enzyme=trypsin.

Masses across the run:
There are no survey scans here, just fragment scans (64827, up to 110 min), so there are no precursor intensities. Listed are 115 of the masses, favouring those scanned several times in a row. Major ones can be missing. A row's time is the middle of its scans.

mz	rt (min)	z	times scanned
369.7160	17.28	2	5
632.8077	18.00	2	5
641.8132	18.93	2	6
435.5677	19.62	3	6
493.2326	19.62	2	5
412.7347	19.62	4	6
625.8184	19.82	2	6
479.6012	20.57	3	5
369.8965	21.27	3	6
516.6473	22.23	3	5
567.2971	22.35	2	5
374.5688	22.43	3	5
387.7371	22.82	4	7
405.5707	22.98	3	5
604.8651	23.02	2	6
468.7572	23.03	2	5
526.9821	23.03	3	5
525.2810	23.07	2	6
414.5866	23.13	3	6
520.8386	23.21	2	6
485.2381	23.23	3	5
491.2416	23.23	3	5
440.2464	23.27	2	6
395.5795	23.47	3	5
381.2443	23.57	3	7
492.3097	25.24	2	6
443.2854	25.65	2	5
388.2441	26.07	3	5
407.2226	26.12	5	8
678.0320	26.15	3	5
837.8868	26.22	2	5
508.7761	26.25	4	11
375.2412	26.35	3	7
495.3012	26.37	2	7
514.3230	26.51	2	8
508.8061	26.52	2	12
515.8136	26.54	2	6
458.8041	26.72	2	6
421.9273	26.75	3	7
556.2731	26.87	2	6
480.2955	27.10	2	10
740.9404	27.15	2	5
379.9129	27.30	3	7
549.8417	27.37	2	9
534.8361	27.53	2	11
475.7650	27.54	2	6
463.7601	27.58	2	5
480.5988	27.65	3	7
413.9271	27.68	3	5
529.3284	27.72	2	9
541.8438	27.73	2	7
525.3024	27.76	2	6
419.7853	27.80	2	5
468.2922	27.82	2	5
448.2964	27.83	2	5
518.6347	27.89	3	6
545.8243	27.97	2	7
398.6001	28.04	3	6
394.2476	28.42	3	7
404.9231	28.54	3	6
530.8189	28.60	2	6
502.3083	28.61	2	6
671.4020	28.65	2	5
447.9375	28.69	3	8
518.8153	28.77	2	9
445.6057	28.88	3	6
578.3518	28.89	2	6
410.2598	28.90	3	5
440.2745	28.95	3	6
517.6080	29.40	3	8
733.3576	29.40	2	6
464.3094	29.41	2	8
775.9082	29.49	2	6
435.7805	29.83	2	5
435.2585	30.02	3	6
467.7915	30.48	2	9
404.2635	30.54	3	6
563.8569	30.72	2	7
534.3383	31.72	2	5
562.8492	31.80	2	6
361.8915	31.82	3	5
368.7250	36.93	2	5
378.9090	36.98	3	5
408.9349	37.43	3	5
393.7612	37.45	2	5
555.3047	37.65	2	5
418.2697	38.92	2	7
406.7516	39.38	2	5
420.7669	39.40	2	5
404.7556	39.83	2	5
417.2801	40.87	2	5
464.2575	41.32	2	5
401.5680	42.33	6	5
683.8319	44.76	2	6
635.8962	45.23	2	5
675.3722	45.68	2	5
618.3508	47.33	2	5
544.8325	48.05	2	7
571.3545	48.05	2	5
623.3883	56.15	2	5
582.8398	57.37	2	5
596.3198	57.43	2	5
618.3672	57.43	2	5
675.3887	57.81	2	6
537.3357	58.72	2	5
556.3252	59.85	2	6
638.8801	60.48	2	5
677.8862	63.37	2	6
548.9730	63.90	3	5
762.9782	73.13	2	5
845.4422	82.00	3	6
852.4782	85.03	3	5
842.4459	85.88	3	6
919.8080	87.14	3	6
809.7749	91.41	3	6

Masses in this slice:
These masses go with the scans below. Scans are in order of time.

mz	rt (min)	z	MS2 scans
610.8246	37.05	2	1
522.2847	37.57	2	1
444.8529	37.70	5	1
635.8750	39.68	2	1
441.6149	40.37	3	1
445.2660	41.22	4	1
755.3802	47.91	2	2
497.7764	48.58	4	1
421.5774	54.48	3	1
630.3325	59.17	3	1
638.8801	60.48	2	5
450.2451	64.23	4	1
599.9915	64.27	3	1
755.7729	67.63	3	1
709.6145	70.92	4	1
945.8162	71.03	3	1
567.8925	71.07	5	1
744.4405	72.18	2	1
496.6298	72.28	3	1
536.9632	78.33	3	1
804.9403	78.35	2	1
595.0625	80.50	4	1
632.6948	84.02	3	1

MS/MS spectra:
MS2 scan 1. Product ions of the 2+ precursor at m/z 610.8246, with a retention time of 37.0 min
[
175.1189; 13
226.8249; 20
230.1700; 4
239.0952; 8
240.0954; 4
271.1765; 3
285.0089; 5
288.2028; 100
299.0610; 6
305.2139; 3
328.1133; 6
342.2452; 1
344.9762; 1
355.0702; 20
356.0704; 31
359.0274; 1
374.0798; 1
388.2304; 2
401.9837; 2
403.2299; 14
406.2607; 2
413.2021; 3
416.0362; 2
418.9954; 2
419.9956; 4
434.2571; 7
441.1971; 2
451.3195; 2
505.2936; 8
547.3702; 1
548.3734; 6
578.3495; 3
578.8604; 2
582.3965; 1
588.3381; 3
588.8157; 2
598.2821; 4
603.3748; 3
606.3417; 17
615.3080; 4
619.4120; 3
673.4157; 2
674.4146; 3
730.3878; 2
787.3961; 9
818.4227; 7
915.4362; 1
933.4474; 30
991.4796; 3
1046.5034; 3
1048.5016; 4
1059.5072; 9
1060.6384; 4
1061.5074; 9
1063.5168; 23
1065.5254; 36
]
Annotation: 175.1189 y1 +R | 288.2028 y2 +I | 403.2299 y3 +D | 615.3080 y5 +PD | 787.3961 y7 +AT | 434.2571 b1 +[TMTpro]-E | 505.2936 b2 +A | 606.3417 b3 +T | 818.4227 b5 +PD | 933.4474 b6 +D | 271.1765 y2-NH3 | 598.2821 y5-NH3 | 915.4362 b6-H2O | 406.2607 a1 | 578.3495 a3 | 328.1133 internal-PDD | 441.1971 internal-PDDI | 305.2139 tag ion
Assignment: [TMTpro]-EATPDDIR (confidence 99%)

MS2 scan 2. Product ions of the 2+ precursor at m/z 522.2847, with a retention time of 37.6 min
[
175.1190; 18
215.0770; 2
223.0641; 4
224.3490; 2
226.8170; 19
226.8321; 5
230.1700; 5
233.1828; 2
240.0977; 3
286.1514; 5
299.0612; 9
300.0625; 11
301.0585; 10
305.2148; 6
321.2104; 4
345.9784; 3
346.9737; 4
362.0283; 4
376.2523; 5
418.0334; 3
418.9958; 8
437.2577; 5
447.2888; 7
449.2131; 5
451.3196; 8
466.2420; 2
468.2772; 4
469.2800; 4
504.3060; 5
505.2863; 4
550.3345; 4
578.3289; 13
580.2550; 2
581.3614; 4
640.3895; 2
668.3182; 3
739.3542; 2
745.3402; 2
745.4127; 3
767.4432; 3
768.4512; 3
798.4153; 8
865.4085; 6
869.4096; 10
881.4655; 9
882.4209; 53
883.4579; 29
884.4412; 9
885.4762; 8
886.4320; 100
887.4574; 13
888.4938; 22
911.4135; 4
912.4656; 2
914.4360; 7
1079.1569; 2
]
Annotation: 175.1190 y1 +R | 466.2420 y4 +YGA | 668.3182 y6 +AM | 376.2523 b1 +[TMTpro]-A | 447.2888 b2 +A | 578.3289 b3 +M | 798.4153 b5 +YG | 286.1514 y3-NH3 | 449.2131 y4-NH3 | 580.2550 y5-NH3 | 550.3345 a3 | 305.2148 tag ion
Assignment: [TMTpro]-AAMYGAR (confidence 55%)

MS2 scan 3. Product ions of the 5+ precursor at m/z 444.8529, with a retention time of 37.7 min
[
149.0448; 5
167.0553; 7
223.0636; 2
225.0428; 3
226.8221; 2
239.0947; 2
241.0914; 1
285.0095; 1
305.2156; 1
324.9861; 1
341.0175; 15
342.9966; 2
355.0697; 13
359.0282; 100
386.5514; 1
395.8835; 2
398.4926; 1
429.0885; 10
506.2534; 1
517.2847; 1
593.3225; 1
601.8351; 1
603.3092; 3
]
Annotation: 506.2534 y4 | 603.3092 y5 +P | 593.3225 b6²⁺ | 395.8835 b6³⁺ | 305.2156 tag ion
Assignment: [TMTpro]-RREFYEK[TMTpro]PTTER (confidence 90%)

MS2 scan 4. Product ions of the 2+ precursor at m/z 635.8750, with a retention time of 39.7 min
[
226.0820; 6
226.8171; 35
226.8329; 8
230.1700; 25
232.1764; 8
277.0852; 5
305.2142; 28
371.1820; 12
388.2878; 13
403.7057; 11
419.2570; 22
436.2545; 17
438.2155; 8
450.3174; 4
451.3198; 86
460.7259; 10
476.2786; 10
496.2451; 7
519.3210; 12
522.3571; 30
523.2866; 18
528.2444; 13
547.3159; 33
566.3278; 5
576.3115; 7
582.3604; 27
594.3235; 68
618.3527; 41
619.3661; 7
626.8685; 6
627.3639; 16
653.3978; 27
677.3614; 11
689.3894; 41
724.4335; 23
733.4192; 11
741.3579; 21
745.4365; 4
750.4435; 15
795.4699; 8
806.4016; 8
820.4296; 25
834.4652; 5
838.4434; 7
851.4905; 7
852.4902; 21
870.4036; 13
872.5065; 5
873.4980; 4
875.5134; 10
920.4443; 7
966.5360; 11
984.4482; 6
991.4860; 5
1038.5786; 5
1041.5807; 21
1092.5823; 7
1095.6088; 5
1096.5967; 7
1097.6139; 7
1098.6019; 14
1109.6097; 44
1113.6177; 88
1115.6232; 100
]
Annotation: 451.3198 y1 +K[TMTpro] | 582.3604 y2 +M | 653.3978 y3 +A | 724.4335 y4 +A | 795.4699 y5 +A | 852.4902 y6 +G | 419.2570 b1 +[TMTpro]-N | 476.2786 b2 +G | 547.3159 b3 +A | 618.3527 b4 +A | 689.3894 b5 +A | 820.4296 b6 +M | 519.3210 a3 | 626.8685 p-H2O²⁺ | 627.3639 p-NH3²⁺ | 305.2142 tag ion
Assignment: [TMTpro]-NGAAAMK[TMTpro] (confidence 99%)
Looks chimeric with: [TMTpro]-MSAM[Oxidation]ENATNNAK[TMTpro] (3+), giving 522.3571 y2 | 523.2866 b2 | 594.3235 b3 | 741.3579 b4 | 750.4435 y4 | 851.4905 y5 | 870.4036 b5 | 984.4482 b6

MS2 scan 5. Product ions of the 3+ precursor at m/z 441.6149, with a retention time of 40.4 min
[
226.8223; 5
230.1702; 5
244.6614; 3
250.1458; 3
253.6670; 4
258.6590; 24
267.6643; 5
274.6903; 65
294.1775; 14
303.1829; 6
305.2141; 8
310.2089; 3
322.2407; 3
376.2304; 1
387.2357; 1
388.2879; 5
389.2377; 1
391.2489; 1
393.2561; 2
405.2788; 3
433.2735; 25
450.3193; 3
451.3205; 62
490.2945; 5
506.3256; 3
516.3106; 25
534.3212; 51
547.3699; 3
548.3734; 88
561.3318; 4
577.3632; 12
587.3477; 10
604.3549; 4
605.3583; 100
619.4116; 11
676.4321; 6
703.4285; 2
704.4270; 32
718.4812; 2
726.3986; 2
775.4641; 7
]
Annotation: 451.3205 y1 +K[TMTpro] | 548.3734 y2 +P | 274.6903 y2²⁺ | 619.4116 y3 +A | 310.2089 y3²⁺ | 718.4812 y4 +V | 433.2735 b1 +[TMTpro]-Q | 534.3212 b2 +T | 605.3583 b3 +A | 704.4270 b4 +V | 775.4641 b5 +A | 516.3106 b2-H2O | 587.3477 b3-H2O | 405.2788 a1 | 506.3256 a2 | 577.3632 a3 | 676.4321 a4 | 305.2141 tag ion
Assignment: [TMTpro]-QTAVAPK[TMTpro] (confidence 99%)

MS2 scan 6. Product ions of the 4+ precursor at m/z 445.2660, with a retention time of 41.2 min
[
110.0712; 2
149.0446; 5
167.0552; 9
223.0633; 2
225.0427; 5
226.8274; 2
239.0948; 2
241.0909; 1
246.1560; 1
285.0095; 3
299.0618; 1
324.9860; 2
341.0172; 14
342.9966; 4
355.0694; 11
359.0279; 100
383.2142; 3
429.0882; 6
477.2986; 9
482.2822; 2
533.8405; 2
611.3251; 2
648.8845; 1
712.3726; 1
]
Annotation: 246.1560 y2 +AR | 383.2142 y3 +H | 482.2822 y4 +V | 611.3251 y5 +E | 712.3726 y6 +T | 477.2986 b3²⁺ +[TMTpro]-K[TMTpro]TD | 533.8405 b4²⁺ +L | 648.8845 b6²⁺ +TE | 110.0712 imm. H
Assignment: [TMTpro]-K[TMTpro]TDLTEVHAR (confidence 90%)

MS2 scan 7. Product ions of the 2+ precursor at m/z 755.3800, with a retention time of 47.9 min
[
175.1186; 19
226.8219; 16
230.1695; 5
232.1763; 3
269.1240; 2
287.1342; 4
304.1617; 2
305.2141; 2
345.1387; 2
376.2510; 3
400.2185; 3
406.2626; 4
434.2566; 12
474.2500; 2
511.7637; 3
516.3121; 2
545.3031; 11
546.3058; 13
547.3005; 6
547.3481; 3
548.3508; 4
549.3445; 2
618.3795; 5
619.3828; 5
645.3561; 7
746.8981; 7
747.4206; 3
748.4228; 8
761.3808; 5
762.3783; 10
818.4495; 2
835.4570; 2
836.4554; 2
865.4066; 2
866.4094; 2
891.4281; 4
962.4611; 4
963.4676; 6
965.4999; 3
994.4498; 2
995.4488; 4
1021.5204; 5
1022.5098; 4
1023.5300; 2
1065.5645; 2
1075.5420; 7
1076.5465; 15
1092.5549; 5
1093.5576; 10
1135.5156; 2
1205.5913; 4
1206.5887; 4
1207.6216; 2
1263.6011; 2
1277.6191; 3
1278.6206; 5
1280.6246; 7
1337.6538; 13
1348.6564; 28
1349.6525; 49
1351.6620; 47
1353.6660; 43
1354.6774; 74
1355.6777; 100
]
Annotation: 175.1186 y1 +R | 304.1617 y2 +E | 516.3121 y4 +VI | 645.3561 y5 +E | 376.2510 b1 +[TMTpro]-A | 865.4066 b5 | 994.4498 b6 +E | 1206.5887 b8 +VI | 287.1342 y2-NH3 | 400.2185 y3-NH3 | 305.2141 tag ion
Assignment: [TMTpro]-AMNEDEVIER (confidence 90%)
Looks chimeric with: [TMTpro]-ELAESEGAIER (2+), giving 545.3031 y5 | 618.3795 b3 | 747.4206 b4 | 761.3808 y7

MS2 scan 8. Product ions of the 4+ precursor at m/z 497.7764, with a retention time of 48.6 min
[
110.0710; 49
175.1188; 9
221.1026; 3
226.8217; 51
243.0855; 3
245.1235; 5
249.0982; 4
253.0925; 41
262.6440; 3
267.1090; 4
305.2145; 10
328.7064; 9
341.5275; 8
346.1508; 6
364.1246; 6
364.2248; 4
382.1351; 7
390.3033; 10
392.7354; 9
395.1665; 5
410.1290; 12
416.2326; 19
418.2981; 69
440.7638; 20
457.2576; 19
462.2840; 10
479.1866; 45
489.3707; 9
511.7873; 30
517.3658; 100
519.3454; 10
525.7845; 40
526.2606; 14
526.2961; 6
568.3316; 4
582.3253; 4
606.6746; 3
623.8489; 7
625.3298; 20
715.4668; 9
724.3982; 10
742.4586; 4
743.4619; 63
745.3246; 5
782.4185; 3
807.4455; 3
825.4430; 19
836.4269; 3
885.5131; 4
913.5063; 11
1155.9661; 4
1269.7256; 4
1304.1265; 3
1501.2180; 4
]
Annotation: 175.1188 y1 +R | 526.2606 y4 +TYS | 625.3298 y5 +V | 724.3982 y6 +V | 825.4430 y7 +T | 418.2981 b1 +[TMTpro]-I | 519.3454 b2 +T | 328.7064 b3²⁺ +H | 364.2248 b4²⁺ +A | 392.7354 b5²⁺ +G | 913.5063 b6 +E | 457.2576 b6²⁺ | 525.7845 b7²⁺ +H | 582.3253 b8²⁺ +I | 245.1235 y2-NH3 | 623.8489 b9-H2O²⁺ | 390.3033 a1 | 885.5131 a6 | 395.1665 internal-HAGE | 110.0710 imm. H | 305.2145 tag ion
Assignment: [TMTpro]-ITHAGEHITVVTYSR (confidence 99%)

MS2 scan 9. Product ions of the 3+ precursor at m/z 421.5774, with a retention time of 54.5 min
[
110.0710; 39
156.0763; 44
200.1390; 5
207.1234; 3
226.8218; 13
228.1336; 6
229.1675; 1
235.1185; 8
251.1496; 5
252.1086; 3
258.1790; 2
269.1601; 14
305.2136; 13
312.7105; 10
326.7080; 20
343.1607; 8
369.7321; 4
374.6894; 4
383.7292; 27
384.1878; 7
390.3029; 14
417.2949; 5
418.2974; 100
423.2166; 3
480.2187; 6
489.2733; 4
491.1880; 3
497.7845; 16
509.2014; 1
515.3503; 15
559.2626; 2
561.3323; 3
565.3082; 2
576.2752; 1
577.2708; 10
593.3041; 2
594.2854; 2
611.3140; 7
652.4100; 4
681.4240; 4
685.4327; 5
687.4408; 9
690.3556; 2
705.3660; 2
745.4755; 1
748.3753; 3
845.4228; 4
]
Annotation: 156.0763 y1 +H | 269.1601 y2 +L | 384.1878 y3 +D | 611.3140 y5 +NI | 748.3753 y6 +H | 374.6894 y6²⁺ | 845.4228 y7 +P | 423.2166 y7²⁺ | 418.2974 b1 +[TMTpro]-L | 515.3503 b2 +P | 652.4100 b3 +H | 326.7080 b3²⁺ | 383.7292 b4²⁺ +N | 497.7845 b6²⁺ +ID | 251.1496 y2-H2O | 593.3041 y5-H2O | 594.2854 y5-NH3 | 489.2733 b6-NH3²⁺ | 390.3029 a1 | 200.1390 internal-NI-CO | 207.1234 internal-PH-CO | 228.1336 internal-NI | 235.1185 internal-PH | 252.1086 internal-HN | 343.1607 internal-NID | 480.2187 internal-HNID | 577.2708 internal-PHNID | 690.3556 internal-PHNIDL | 110.0710 imm. H | 305.2136 tag ion
Assignment: [TMTpro]-LPHNIDLH (confidence 99%)

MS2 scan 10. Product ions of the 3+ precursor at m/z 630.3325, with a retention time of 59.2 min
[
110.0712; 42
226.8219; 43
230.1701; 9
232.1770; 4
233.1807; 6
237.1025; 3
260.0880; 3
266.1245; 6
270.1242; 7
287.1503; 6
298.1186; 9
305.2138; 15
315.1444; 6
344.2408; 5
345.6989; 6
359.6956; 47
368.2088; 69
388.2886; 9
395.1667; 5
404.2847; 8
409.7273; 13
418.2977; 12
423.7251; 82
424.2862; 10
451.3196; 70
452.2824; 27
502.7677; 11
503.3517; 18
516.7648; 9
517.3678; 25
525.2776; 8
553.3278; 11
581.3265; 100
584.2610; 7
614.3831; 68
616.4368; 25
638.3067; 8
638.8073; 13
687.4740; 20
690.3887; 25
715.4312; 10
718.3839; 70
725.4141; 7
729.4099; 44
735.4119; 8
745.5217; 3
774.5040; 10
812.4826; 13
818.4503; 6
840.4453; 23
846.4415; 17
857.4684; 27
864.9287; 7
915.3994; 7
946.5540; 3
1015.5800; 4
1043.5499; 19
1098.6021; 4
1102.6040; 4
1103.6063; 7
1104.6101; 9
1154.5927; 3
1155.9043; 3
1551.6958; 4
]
Annotation: 451.3196 y1 +K[TMTpro] | 614.3831 y2 +Y | 729.4099 y3 +D | 857.4684 y4 +Q | 1043.5499 y5 +W | 452.2824 b1 +[TMTpro]-F | 581.3265 b2 +E | 718.3839 b3 +H | 359.6956 b3²⁺ | 846.4415 b4 +Q | 423.7251 b4²⁺ | 516.7648 b5²⁺ +W | 638.3067 b7²⁺ +QD | 840.4453 y4-NH3 | 424.2862 a1 | 553.3278 a2 | 690.3887 a3 | 818.4503 a4 | 266.1245 internal-HQ | 287.1503 internal-QW-CO | 315.1444 internal-QW | 395.1667 internal-EHQ | 110.0712 imm. H | 305.2138 tag ion | 638.8073 b7²⁺ iso1
Assignment: [TMTpro]-FEHQWQDYK[TMTpro] (confidence 99%)

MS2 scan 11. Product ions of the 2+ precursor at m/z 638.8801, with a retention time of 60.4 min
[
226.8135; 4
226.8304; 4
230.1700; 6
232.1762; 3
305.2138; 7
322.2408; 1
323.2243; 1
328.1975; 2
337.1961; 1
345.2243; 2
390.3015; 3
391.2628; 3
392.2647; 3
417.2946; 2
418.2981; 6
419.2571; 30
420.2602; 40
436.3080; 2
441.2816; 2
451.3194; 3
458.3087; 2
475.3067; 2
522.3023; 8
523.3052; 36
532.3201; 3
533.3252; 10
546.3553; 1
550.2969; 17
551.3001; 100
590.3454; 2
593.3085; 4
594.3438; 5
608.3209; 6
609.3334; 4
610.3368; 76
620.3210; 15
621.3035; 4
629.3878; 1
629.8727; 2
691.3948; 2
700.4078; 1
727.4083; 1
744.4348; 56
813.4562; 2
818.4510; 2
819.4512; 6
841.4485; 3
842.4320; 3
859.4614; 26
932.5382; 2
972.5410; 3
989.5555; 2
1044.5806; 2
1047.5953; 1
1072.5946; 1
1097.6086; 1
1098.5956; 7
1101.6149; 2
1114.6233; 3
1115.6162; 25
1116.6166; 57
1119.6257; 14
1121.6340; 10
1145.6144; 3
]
Annotation: 345.2243 y3 +GLR | 458.3087 y4 +L | 744.4348 y7 +GTQ | 859.4614 y8 +D | 418.2981 b1 +[TMTpro]-L | 533.3252 b2 +D | 590.3454 b3 +G | 691.3948 b4 +T | 819.4512 b5 +Q | 932.5382 b6 +L | 989.5555 b7 +G | 328.1975 y3-NH3 | 441.2816 y4-NH3 | 727.4083 y7-NH3 | 841.4485 y8-H2O | 842.4320 y8-NH3 | 390.3015 a1 | 629.8727 p-H2O²⁺ | 305.2138 tag ion
Assignment: [TMTpro]-LDGTQLGLR (confidence 99%)

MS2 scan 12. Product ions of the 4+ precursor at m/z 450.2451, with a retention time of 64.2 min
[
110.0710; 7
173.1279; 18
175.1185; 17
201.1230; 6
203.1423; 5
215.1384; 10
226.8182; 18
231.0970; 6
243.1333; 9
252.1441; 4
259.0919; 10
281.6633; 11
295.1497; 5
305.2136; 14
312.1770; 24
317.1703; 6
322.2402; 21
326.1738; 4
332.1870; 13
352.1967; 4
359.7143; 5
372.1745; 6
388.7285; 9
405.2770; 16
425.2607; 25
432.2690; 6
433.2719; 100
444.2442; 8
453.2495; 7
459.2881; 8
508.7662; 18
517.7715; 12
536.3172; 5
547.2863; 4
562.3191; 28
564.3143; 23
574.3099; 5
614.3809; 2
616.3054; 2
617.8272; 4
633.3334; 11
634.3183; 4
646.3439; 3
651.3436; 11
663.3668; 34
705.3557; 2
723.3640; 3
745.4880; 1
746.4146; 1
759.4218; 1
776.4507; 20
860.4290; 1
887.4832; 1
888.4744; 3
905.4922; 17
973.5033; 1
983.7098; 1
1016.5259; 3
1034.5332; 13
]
Annotation: 175.1185 y1 +R | 312.1770 y2 +H | 425.2607 y3 +L | 562.3191 y4 +H | 281.6633 y4²⁺ | 663.3668 y5 +T | 332.1870 y5²⁺ | 776.4507 y6 +L | 388.7285 y6²⁺ | 905.4922 y7 +E | 453.2495 y7²⁺ | 1034.5332 y8 +E | 517.7715 y8²⁺ | 574.3099 y9²⁺ +L | 617.8272 y10²⁺ +S | 433.2719 b1 +[TMTpro]-Q | 564.3143 b2 +M | 651.3436 b3 +S | 295.1497 y2-NH3 | 646.3439 y5-NH3 | 759.4218 y6-NH3 | 887.4832 y7-H2O | 888.4744 y7-NH3 | 444.2442 y7-H2O²⁺ | 1016.5259 y8-H2O | 508.7662 y8-H2O²⁺ | 547.2863 b2-NH3 | 633.3334 b3-H2O | 634.3183 b3-NH3 | 746.4146 b4-H2O | 405.2770 a1 | 536.3172 a2 | 173.1279 internal-SL-CO | 201.1230 internal-SL | 215.1384 internal-LT | 231.0970 internal-EE-CO | 243.1333 internal-LE | 259.0919 internal-EE | 352.1967 internal-LTH | 372.1745 internal-LEE | 110.0710 imm. H | 305.2136 tag ion
Assignment: [TMTpro]-QMSLEELTHLHR (confidence 99%)

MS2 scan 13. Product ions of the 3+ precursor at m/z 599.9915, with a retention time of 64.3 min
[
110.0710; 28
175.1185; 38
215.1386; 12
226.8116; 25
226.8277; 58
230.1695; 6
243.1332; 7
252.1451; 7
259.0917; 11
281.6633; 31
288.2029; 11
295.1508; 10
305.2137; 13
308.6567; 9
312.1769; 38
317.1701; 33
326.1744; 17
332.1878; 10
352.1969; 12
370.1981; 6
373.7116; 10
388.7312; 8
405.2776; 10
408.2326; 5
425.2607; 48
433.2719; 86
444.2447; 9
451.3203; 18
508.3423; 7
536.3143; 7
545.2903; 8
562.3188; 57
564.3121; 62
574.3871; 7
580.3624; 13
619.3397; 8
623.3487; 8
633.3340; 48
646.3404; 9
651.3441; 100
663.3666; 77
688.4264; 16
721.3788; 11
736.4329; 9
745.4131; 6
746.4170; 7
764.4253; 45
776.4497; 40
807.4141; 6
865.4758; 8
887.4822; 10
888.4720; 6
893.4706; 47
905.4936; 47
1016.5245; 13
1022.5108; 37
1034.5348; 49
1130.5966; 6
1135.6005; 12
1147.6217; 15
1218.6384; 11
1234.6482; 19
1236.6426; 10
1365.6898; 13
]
Same neutral mass as scan 12, at another charge and at about the same time. The peaks in common include scan 12's y4, y4²⁺, y5, y5²⁺, y6, y6²⁺, y7 and y8.
Annotation: 175.1185 y1 +R | 312.1769 y2 +H | 425.2607 y3 +L | 562.3188 y4 +H | 281.6633 y4²⁺ | 663.3666 y5 +T | 332.1878 y5²⁺ | 776.4497 y6 +L | 388.7312 y6²⁺ | 905.4936 y7 +E | 1034.5348 y8 +E | 1147.6217 y9 +L | 1234.6482 y10 +S | 1365.6898 y11 +M | 433.2719 b1 +[TMTpro]-Q | 564.3121 b2 +M | 651.3441 b3 +S | 764.4253 b4 +L | 893.4706 b5 +E | 1022.5108 b6 +E | 1135.6005 b7 +L | 1236.6426 b8 +T | 295.1508 y2-NH3 | 408.2326 y3-NH3 | 545.2903 y4-NH3 | 646.3404 y5-NH3 | 887.4822 y7-H2O | 888.4720 y7-NH3 | 444.2447 y7-H2O²⁺ | 1016.5245 y8-H2O | 1130.5966 y9-NH3 | 633.3340 b3-H2O | 746.4170 b4-H2O | 1218.6384 b8-H2O | 405.2776 a1 | 536.3143 a2 | 623.3487 a3 | 736.4329 a4 | 865.4758 a5 | 215.1386 internal-LT | 243.1332 internal-LE | 259.0917 internal-EE | 352.1969 internal-LTH | 110.0710 imm. H | 305.2137 tag ion
Assignment: [TMTpro]-QMSLEELTHLHR (confidence 99%)

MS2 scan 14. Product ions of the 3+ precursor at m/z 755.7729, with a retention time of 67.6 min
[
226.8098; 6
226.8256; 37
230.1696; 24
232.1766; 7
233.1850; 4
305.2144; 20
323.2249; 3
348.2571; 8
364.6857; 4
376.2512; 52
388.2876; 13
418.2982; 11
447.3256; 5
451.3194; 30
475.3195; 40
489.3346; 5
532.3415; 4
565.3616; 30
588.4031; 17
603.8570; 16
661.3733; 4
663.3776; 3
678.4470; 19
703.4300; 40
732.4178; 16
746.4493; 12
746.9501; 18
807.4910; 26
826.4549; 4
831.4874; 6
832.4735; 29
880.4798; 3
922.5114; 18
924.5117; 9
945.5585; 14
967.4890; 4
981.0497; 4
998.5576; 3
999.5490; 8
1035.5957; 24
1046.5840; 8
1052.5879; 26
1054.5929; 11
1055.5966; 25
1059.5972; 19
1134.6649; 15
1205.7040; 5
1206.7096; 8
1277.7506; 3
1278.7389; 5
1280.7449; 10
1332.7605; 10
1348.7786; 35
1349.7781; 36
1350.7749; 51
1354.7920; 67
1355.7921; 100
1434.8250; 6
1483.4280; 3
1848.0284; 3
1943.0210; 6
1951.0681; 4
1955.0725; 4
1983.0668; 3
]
Annotation: 1206.7096 y8 | 603.8570 y8²⁺ | 661.3733 y9²⁺ +D | 1434.8250 y10 +I | 1848.0284 y15 | 924.5117 y15²⁺ | 418.2982 b1 +[TMTpro]-L | 489.3346 b2 +A | 732.4178 b5 +GAD | 831.4874 b6 +V | 1059.5972 b8 +ID | 880.4798 y14-NH3²⁺ | 305.2144 tag ion
Assignment: [TMTpro]-LAGADVIDTAQIK[TMTpro]ADR (confidence 90%)
Looks chimeric with: [TMTpro]-AVLDELNK[TMTpro] (2+), giving 451.3194 y1 | 475.3195 b2 | 565.3616 y2 | 588.4031 b3 | 678.4470 y3 | 703.4300 b4 | 807.4910 y4 | 832.4735 b5 | 922.5114 y5 | 945.5585 b6 | 1035.5957 y6 | 1134.6649 y7

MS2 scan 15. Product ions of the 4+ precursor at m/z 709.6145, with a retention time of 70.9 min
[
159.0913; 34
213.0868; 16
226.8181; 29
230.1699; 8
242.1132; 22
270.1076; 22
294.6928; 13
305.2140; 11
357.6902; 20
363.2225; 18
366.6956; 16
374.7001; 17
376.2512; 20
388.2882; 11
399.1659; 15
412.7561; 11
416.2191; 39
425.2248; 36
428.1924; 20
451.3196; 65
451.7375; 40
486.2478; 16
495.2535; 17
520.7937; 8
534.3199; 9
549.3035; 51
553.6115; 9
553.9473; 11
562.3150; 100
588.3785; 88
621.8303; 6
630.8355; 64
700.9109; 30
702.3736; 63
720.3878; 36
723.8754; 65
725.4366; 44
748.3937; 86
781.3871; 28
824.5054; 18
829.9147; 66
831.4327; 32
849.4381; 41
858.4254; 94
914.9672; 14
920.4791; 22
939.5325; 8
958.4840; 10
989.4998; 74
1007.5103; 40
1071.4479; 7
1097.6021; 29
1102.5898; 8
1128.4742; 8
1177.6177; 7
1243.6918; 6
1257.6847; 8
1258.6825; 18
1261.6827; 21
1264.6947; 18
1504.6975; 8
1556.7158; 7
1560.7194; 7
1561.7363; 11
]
Annotation: 451.3196 y1 +K[TMTpro] | 588.3785 y2 +H | 294.6928 y2²⁺ | 725.4366 y3 +H | 363.2225 y3²⁺ | 824.5054 y4 +V | 412.7561 y4²⁺ | 939.5325 y5 +D | 520.7937 y6²⁺ +T | 1097.6021 y7 +G | 549.3035 y7²⁺ | 630.8355 y8²⁺ +Y | 723.8754 y9²⁺ +W | 781.3871 y10²⁺ +D | 829.9147 y11²⁺ +P | 553.6115 y11³⁺ | 858.4254 y12²⁺ +G | 914.9672 y13²⁺ +I | 958.4840 y14²⁺ +S | 376.2512 b1 +[TMTpro]-A | 562.3150 b3 +GE | 748.3937 b4 +W | 849.4381 b5 +T | 920.4791 b6 +A | 1007.5103 b7 +S | 1177.6177 b9 +IG | 621.8303 y8-H2O²⁺ | 831.4327 b5-H2O | 989.4998 b7-H2O | 1102.5898 b8-H2O | 534.3199 a3 | 213.0868 internal-PD | 270.1076 internal-GPD | 399.1659 internal-PDW | 159.0913 imm. W | 305.2140 tag ion | 553.9473 y11³⁺ iso1
Assignment: [TMTpro]-AGEWTASIGPDWYGTDVHHK[TMTpro] (confidence 99%)

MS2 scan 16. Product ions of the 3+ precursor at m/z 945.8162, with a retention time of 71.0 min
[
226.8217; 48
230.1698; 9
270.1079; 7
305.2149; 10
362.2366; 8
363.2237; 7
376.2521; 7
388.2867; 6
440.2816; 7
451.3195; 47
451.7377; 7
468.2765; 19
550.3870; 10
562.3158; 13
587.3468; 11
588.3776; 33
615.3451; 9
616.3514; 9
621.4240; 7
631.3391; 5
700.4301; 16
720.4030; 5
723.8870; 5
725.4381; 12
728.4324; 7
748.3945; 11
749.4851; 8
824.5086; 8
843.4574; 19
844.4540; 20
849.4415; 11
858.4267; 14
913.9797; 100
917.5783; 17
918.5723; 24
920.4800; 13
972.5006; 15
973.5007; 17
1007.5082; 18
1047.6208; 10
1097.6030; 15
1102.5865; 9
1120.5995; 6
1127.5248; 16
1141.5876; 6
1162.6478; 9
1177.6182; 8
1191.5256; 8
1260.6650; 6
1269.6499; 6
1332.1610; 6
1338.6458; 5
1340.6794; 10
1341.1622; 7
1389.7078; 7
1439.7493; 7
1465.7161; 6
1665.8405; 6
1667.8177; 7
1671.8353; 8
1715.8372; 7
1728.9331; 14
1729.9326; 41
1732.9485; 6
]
The same neutral mass as scan 15, at another charge and at about the same time. Shared peaks include that scan's b9, y1, y2, y3, y3²⁺, y4, y7 and y12²⁺.
Annotation: 451.3195 y1 +K[TMTpro] | 588.3776 y2 +H | 725.4381 y3 +H | 363.2237 y3²⁺ | 824.5086 y4 +V | 1097.6030 y7 +GTD | 1260.6650 y8 +Y | 1715.8372 y12 | 858.4267 y12²⁺ | 376.2521 b1 +[TMTpro]-A | 562.3158 b3 +GE | 748.3945 b4 +W | 849.4415 b5 +T | 920.4800 b6 +A | 1007.5082 b7 +S | 1120.5995 b8 +I | 1177.6182 b9 +G | 1389.7078 b11 +PD | 1102.5865 b8-H2O | 720.4030 a4 | 270.1079 internal-GPD | 305.2149 tag ion
Assignment: [TMTpro]-AGEWTASIGPDWYGTDVHHK[TMTpro] (confidence 99%)
Looks chimeric with: [TMTpro]-YFIDEPAGAAVK[TMTpro] (2+), giving 550.3870 y2 | 615.3451 b2 | 621.4240 y3 | 728.4324 b3 | 749.4851 y5 | 843.4574 b4 | 917.5783 y7 | 972.5006 b5

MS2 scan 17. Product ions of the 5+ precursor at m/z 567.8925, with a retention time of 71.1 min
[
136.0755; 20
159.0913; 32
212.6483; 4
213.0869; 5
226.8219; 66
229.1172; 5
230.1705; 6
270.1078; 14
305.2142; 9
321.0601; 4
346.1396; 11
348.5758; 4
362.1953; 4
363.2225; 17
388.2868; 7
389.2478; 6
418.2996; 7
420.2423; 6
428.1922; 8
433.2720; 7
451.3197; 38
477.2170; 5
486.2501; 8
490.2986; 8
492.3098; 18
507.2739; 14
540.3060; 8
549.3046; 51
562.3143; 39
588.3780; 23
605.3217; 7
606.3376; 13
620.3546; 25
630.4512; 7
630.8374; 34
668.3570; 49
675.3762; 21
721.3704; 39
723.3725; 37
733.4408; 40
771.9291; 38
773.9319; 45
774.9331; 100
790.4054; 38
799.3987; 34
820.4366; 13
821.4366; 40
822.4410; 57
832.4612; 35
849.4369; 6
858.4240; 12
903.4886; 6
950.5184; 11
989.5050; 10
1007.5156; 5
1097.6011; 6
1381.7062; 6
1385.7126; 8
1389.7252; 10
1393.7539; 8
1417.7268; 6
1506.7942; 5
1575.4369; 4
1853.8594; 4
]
The same neutral mass as scan 16, in a different charge state and at about the same time. The peaks in common include scan 16's b3, b5, b7, y1, y2, y3²⁺, y7 and y12²⁺.
Annotation: 451.3197 y1 +K[TMTpro] | 588.3780 y2 +H | 363.2225 y3²⁺ +H | 1097.6011 y7 | 549.3046 y7²⁺ | 630.8374 y8²⁺ +Y | 858.4240 y12²⁺ | 433.2720 b2 +[TMTpro]-AG | 562.3143 b3 +E | 849.4369 b5 +WT | 1007.5156 b7 +AS | 989.5050 b7-H2O | 270.1078 internal-GPD | 136.0755 imm. Y | 159.0913 imm. W | 305.2142 tag ion
Assignment: [TMTpro]-AGEWTASIGPDWYGTDVHHK[TMTpro] (confidence 99%)

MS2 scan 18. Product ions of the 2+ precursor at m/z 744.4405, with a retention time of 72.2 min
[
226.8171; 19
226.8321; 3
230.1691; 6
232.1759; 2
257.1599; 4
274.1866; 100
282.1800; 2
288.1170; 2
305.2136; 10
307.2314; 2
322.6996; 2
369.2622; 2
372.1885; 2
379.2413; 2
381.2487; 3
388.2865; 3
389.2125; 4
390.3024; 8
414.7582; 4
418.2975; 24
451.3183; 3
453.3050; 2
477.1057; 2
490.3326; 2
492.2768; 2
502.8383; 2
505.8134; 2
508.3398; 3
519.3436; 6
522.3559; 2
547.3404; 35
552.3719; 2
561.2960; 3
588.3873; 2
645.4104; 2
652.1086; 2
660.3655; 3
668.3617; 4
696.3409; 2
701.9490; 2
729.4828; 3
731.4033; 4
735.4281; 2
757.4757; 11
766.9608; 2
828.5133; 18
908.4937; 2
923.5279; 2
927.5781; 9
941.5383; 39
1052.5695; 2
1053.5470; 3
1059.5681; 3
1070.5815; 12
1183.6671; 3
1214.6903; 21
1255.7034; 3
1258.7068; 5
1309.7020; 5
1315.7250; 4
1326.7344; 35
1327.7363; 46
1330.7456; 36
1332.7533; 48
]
Annotation: 274.1866 y2 +VR | 389.2125 y3 +D | 561.2960 y5 +TA | 660.3655 y6 +V | 731.4033 y7 +A | 941.5383 y9 +PL | 1070.5815 y10 +E | 418.2975 b1 +[TMTpro]-L | 547.3404 b2 +E | 757.4757 b4 +PL | 828.5133 b5 +A | 927.5781 b6 +V | 1214.6903 b9 +TAD | 257.1599 y2-NH3 | 372.1885 y3-NH3 | 923.5279 y9-H2O | 1052.5695 y10-H2O | 1053.5470 y10-NH3 | 390.3024 a1 | 519.3436 a2 | 729.4828 a4 | 735.4281 p-H2O²⁺ | 282.1800 internal-PLA | 288.1170 internal-TAD | 381.2487 internal-PLAV | 305.2136 tag ion
Assignment: [TMTpro]-LEPLAVTADVR (confidence 99%)

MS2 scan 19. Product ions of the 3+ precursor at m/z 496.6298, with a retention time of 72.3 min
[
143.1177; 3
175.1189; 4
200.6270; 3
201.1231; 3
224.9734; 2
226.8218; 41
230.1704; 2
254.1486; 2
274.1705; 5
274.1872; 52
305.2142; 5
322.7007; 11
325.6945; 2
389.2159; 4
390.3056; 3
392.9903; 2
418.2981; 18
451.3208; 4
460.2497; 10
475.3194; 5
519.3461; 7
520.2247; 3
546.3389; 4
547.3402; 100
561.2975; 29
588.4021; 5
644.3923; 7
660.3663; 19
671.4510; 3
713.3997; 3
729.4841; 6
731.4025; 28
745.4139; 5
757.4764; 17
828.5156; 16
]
The same neutral mass as scan 18, at another charge and at about the same time. Recurring here: scan 18's b2, b4, b5, y2, y3, y5, y6 and y7.
Annotation: 175.1189 y1 +R | 274.1872 y2 +V | 389.2159 y3 +D | 460.2497 y4 +A | 561.2975 y5 +T | 660.3663 y6 +V | 731.4025 y7 +A | 418.2981 b1 +[TMTpro]-L | 547.3402 b2 +E | 644.3923 b3 +P | 757.4764 b4 +L | 828.5156 b5 +A | 713.3997 y7-H2O | 390.3056 a1 | 519.3461 a2 | 729.4841 a4 | 201.1231 internal-VT | 305.2142 tag ion
Assignment: [TMTpro]-LEPLAVTADVR (confidence 99%)

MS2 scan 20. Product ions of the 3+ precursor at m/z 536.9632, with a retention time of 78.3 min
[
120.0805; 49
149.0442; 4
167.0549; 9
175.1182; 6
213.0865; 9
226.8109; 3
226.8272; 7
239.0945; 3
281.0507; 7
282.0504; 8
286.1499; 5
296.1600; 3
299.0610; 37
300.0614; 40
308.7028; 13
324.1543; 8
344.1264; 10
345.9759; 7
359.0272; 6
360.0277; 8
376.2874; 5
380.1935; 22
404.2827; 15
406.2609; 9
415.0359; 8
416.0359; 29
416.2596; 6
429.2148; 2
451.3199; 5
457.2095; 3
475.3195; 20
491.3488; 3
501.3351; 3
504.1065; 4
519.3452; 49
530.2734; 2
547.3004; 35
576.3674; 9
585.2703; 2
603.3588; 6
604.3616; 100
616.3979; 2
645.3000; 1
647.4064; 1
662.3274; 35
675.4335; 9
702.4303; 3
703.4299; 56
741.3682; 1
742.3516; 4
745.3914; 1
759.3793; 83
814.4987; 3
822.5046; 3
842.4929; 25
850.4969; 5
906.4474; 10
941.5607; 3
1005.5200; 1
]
Annotation: 175.1182 y1 +R | 416.2596 y3 +IQ | 547.3004 y4 +M | 662.3274 y5 +D | 759.3793 y6 +P | 380.1935 y6²⁺ | 906.4474 y7 +F | 1005.5200 y8 +V | 404.2827 b1 +[TMTpro]-V | 475.3195 b2 +A | 604.3616 b3 +E | 703.4299 b4 +V | 850.4969 b5 +F | 286.1499 y2-NH3 | 530.2734 y4-NH3 | 645.3000 y5-NH3 | 741.3682 y6-H2O | 742.3516 y6-NH3 | 376.2874 a1 | 576.3674 a3 | 675.4335 a4 | 822.5046 a5 | 213.0865 internal-PD | 344.1264 internal-PDM | 457.2095 internal-PDMI | 585.2703 internal-PDMIQ | 120.0805 imm. F
Assignment: [TMTpro]-VAEVFPDMIQR (confidence 99%)

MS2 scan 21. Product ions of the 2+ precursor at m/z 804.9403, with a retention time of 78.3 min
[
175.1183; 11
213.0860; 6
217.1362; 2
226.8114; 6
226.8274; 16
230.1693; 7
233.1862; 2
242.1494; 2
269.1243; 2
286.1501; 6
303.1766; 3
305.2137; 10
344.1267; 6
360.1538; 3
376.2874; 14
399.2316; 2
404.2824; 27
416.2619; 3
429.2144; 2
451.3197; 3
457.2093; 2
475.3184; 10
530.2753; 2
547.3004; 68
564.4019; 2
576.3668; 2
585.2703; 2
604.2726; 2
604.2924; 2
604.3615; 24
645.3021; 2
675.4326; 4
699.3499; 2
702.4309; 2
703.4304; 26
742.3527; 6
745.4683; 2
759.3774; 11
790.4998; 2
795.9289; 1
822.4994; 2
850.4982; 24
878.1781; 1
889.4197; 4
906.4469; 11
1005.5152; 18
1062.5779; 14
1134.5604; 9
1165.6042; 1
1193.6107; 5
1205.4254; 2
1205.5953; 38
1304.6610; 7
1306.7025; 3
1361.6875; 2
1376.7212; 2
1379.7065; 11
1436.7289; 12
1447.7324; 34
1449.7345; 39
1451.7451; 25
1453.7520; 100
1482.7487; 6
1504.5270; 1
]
Same neutral mass as scan 20, at another charge and at about the same time. Shared peaks include scan 20's b4, b5, y1, y3, y4, y6, y7 and y8.
Annotation: 175.1183 y1 +R | 303.1766 y2 +Q | 416.2619 y3 +I | 547.3004 y4 +M | 759.3774 y6 +PD | 906.4469 y7 +F | 1005.5152 y8 +V | 1134.5604 y9 +E | 1205.5953 y10 +A | 404.2824 b1 +[TMTpro]-V | 475.3184 b2 +A | 604.3615 b3 +E | 703.4304 b4 +V | 850.4982 b5 +F | 1062.5779 b7 +PD | 1193.6107 b8 +M | 1306.7025 b9 +I | 286.1501 y2-NH3 | 399.2316 y3-NH3 | 530.2753 y4-NH3 | 645.3021 y5-NH3 | 742.3527 y6-NH3 | 889.4197 y7-NH3 | 376.2874 a1 | 576.3668 a3 | 675.4326 a4 | 822.4994 a5 | 795.9289 p-H2O²⁺ | 213.0860 internal-PD | 242.1494 internal-IQ | 344.1267 internal-PDM | 360.1538 internal-FPD | 457.2093 internal-PDMI | 585.2703 internal-PDMIQ | 305.2137 tag ion
Assignment: [TMTpro]-VAEVFPDMIQR (confidence 99%)

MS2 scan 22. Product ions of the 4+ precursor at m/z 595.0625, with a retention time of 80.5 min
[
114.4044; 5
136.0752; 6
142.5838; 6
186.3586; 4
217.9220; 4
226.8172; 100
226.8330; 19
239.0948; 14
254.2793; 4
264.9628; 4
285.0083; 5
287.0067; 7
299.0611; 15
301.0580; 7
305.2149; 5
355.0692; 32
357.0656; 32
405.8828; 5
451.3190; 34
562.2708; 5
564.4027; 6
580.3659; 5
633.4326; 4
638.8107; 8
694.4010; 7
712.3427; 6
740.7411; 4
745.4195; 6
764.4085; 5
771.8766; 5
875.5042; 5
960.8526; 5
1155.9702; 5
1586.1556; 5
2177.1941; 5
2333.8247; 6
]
Annotation: 451.3190 y1 +K[TMTpro] | 580.3659 y2 +E | 694.4010 y4 +GG | 638.8107 b8²⁺ | 712.3427 b9²⁺ +F | 136.0752 imm. Y | 305.2149 tag ion
Assignment: [TMTpro]-DQEEYLGHFFLGGEK[TMTpro] (confidence 90%)

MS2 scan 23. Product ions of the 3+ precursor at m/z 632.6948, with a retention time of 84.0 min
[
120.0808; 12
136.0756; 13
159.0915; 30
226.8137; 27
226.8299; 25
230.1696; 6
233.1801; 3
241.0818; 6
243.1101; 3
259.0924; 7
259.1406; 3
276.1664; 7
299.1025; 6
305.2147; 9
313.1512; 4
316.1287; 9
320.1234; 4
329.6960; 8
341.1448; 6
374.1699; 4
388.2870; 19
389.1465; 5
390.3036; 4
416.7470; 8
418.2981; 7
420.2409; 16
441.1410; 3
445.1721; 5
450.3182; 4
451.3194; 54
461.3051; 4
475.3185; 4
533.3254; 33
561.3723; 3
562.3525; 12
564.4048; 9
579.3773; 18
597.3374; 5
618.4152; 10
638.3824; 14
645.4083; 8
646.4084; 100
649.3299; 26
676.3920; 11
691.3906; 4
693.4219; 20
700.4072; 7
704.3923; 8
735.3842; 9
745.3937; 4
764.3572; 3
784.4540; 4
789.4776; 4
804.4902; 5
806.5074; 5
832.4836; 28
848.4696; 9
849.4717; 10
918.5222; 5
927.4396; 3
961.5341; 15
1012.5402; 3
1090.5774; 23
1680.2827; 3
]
Annotation: 451.3194 y1 +K[TMTpro] | 579.3773 y2 +Q | 693.4219 y3 +N | 806.5074 y4 +L | 420.2409 b1 +[TMTpro]-D | 533.3254 b2 +L | 646.4084 b3 +L | 832.4836 b4 +W | 961.5341 b5 +E | 1090.5774 b6 +E | 562.3525 y2-NH3 | 676.3920 y3-NH3 | 789.4776 y4-NH3 | 918.5222 y5-NH3 | 618.4152 a3 | 804.4902 a4 | 241.0818 internal-EE-H2O | 243.1101 internal-NQ | 259.0924 internal-EE | 316.1287 internal-WE | 445.1721 internal-WEE | 159.0915 imm. W | 305.2147 tag ion
Assignment: [TMTpro]-DLLWEELNQK[TMTpro] (confidence 99%)

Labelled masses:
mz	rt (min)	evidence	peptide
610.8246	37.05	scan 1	[TMTpro]-EATPDDIR
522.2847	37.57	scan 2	[TMTpro]-AAMYGAR (uncertain)
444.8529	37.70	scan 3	[TMTpro]-RREFYEK[TMTpro]PTTER
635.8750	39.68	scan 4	[TMTpro]-NGAAAMK[TMTpro]
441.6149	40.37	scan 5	[TMTpro]-QTAVAPK[TMTpro]
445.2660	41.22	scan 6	[TMTpro]-K[TMTpro]TDLTEVHAR
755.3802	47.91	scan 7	[TMTpro]-AMNEDEVIER
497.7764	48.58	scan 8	[TMTpro]-ITHAGEHITVVTYSR
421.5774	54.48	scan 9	[TMTpro]-LPHNIDLH
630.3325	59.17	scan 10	[TMTpro]-FEHQWQDYK[TMTpro]
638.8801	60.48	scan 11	[TMTpro]-LDGTQLGLR
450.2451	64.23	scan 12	[TMTpro]-QMSLEELTHLHR
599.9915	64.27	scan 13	[TMTpro]-QMSLEELTHLHR
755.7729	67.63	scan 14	[TMTpro]-LAGADVIDTAQIK[TMTpro]ADR
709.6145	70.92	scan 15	[TMTpro]-AGEWTASIGPDWYGTDVHHK[TMTpro]
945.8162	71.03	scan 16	[TMTpro]-AGEWTASIGPDWYGTDVHHK[TMTpro]
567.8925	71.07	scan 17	[TMTpro]-AGEWTASIGPDWYGTDVHHK[TMTpro]
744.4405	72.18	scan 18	[TMTpro]-LEPLAVTADVR
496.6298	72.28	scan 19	[TMTpro]-LEPLAVTADVR
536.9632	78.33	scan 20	[TMTpro]-VAEVFPDMIQR
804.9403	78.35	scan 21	[TMTpro]-VAEVFPDMIQR
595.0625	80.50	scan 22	[TMTpro]-DQEEYLGHFFLGGEK[TMTpro]
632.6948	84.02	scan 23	[TMTpro]-DLLWEELNQK[TMTpro]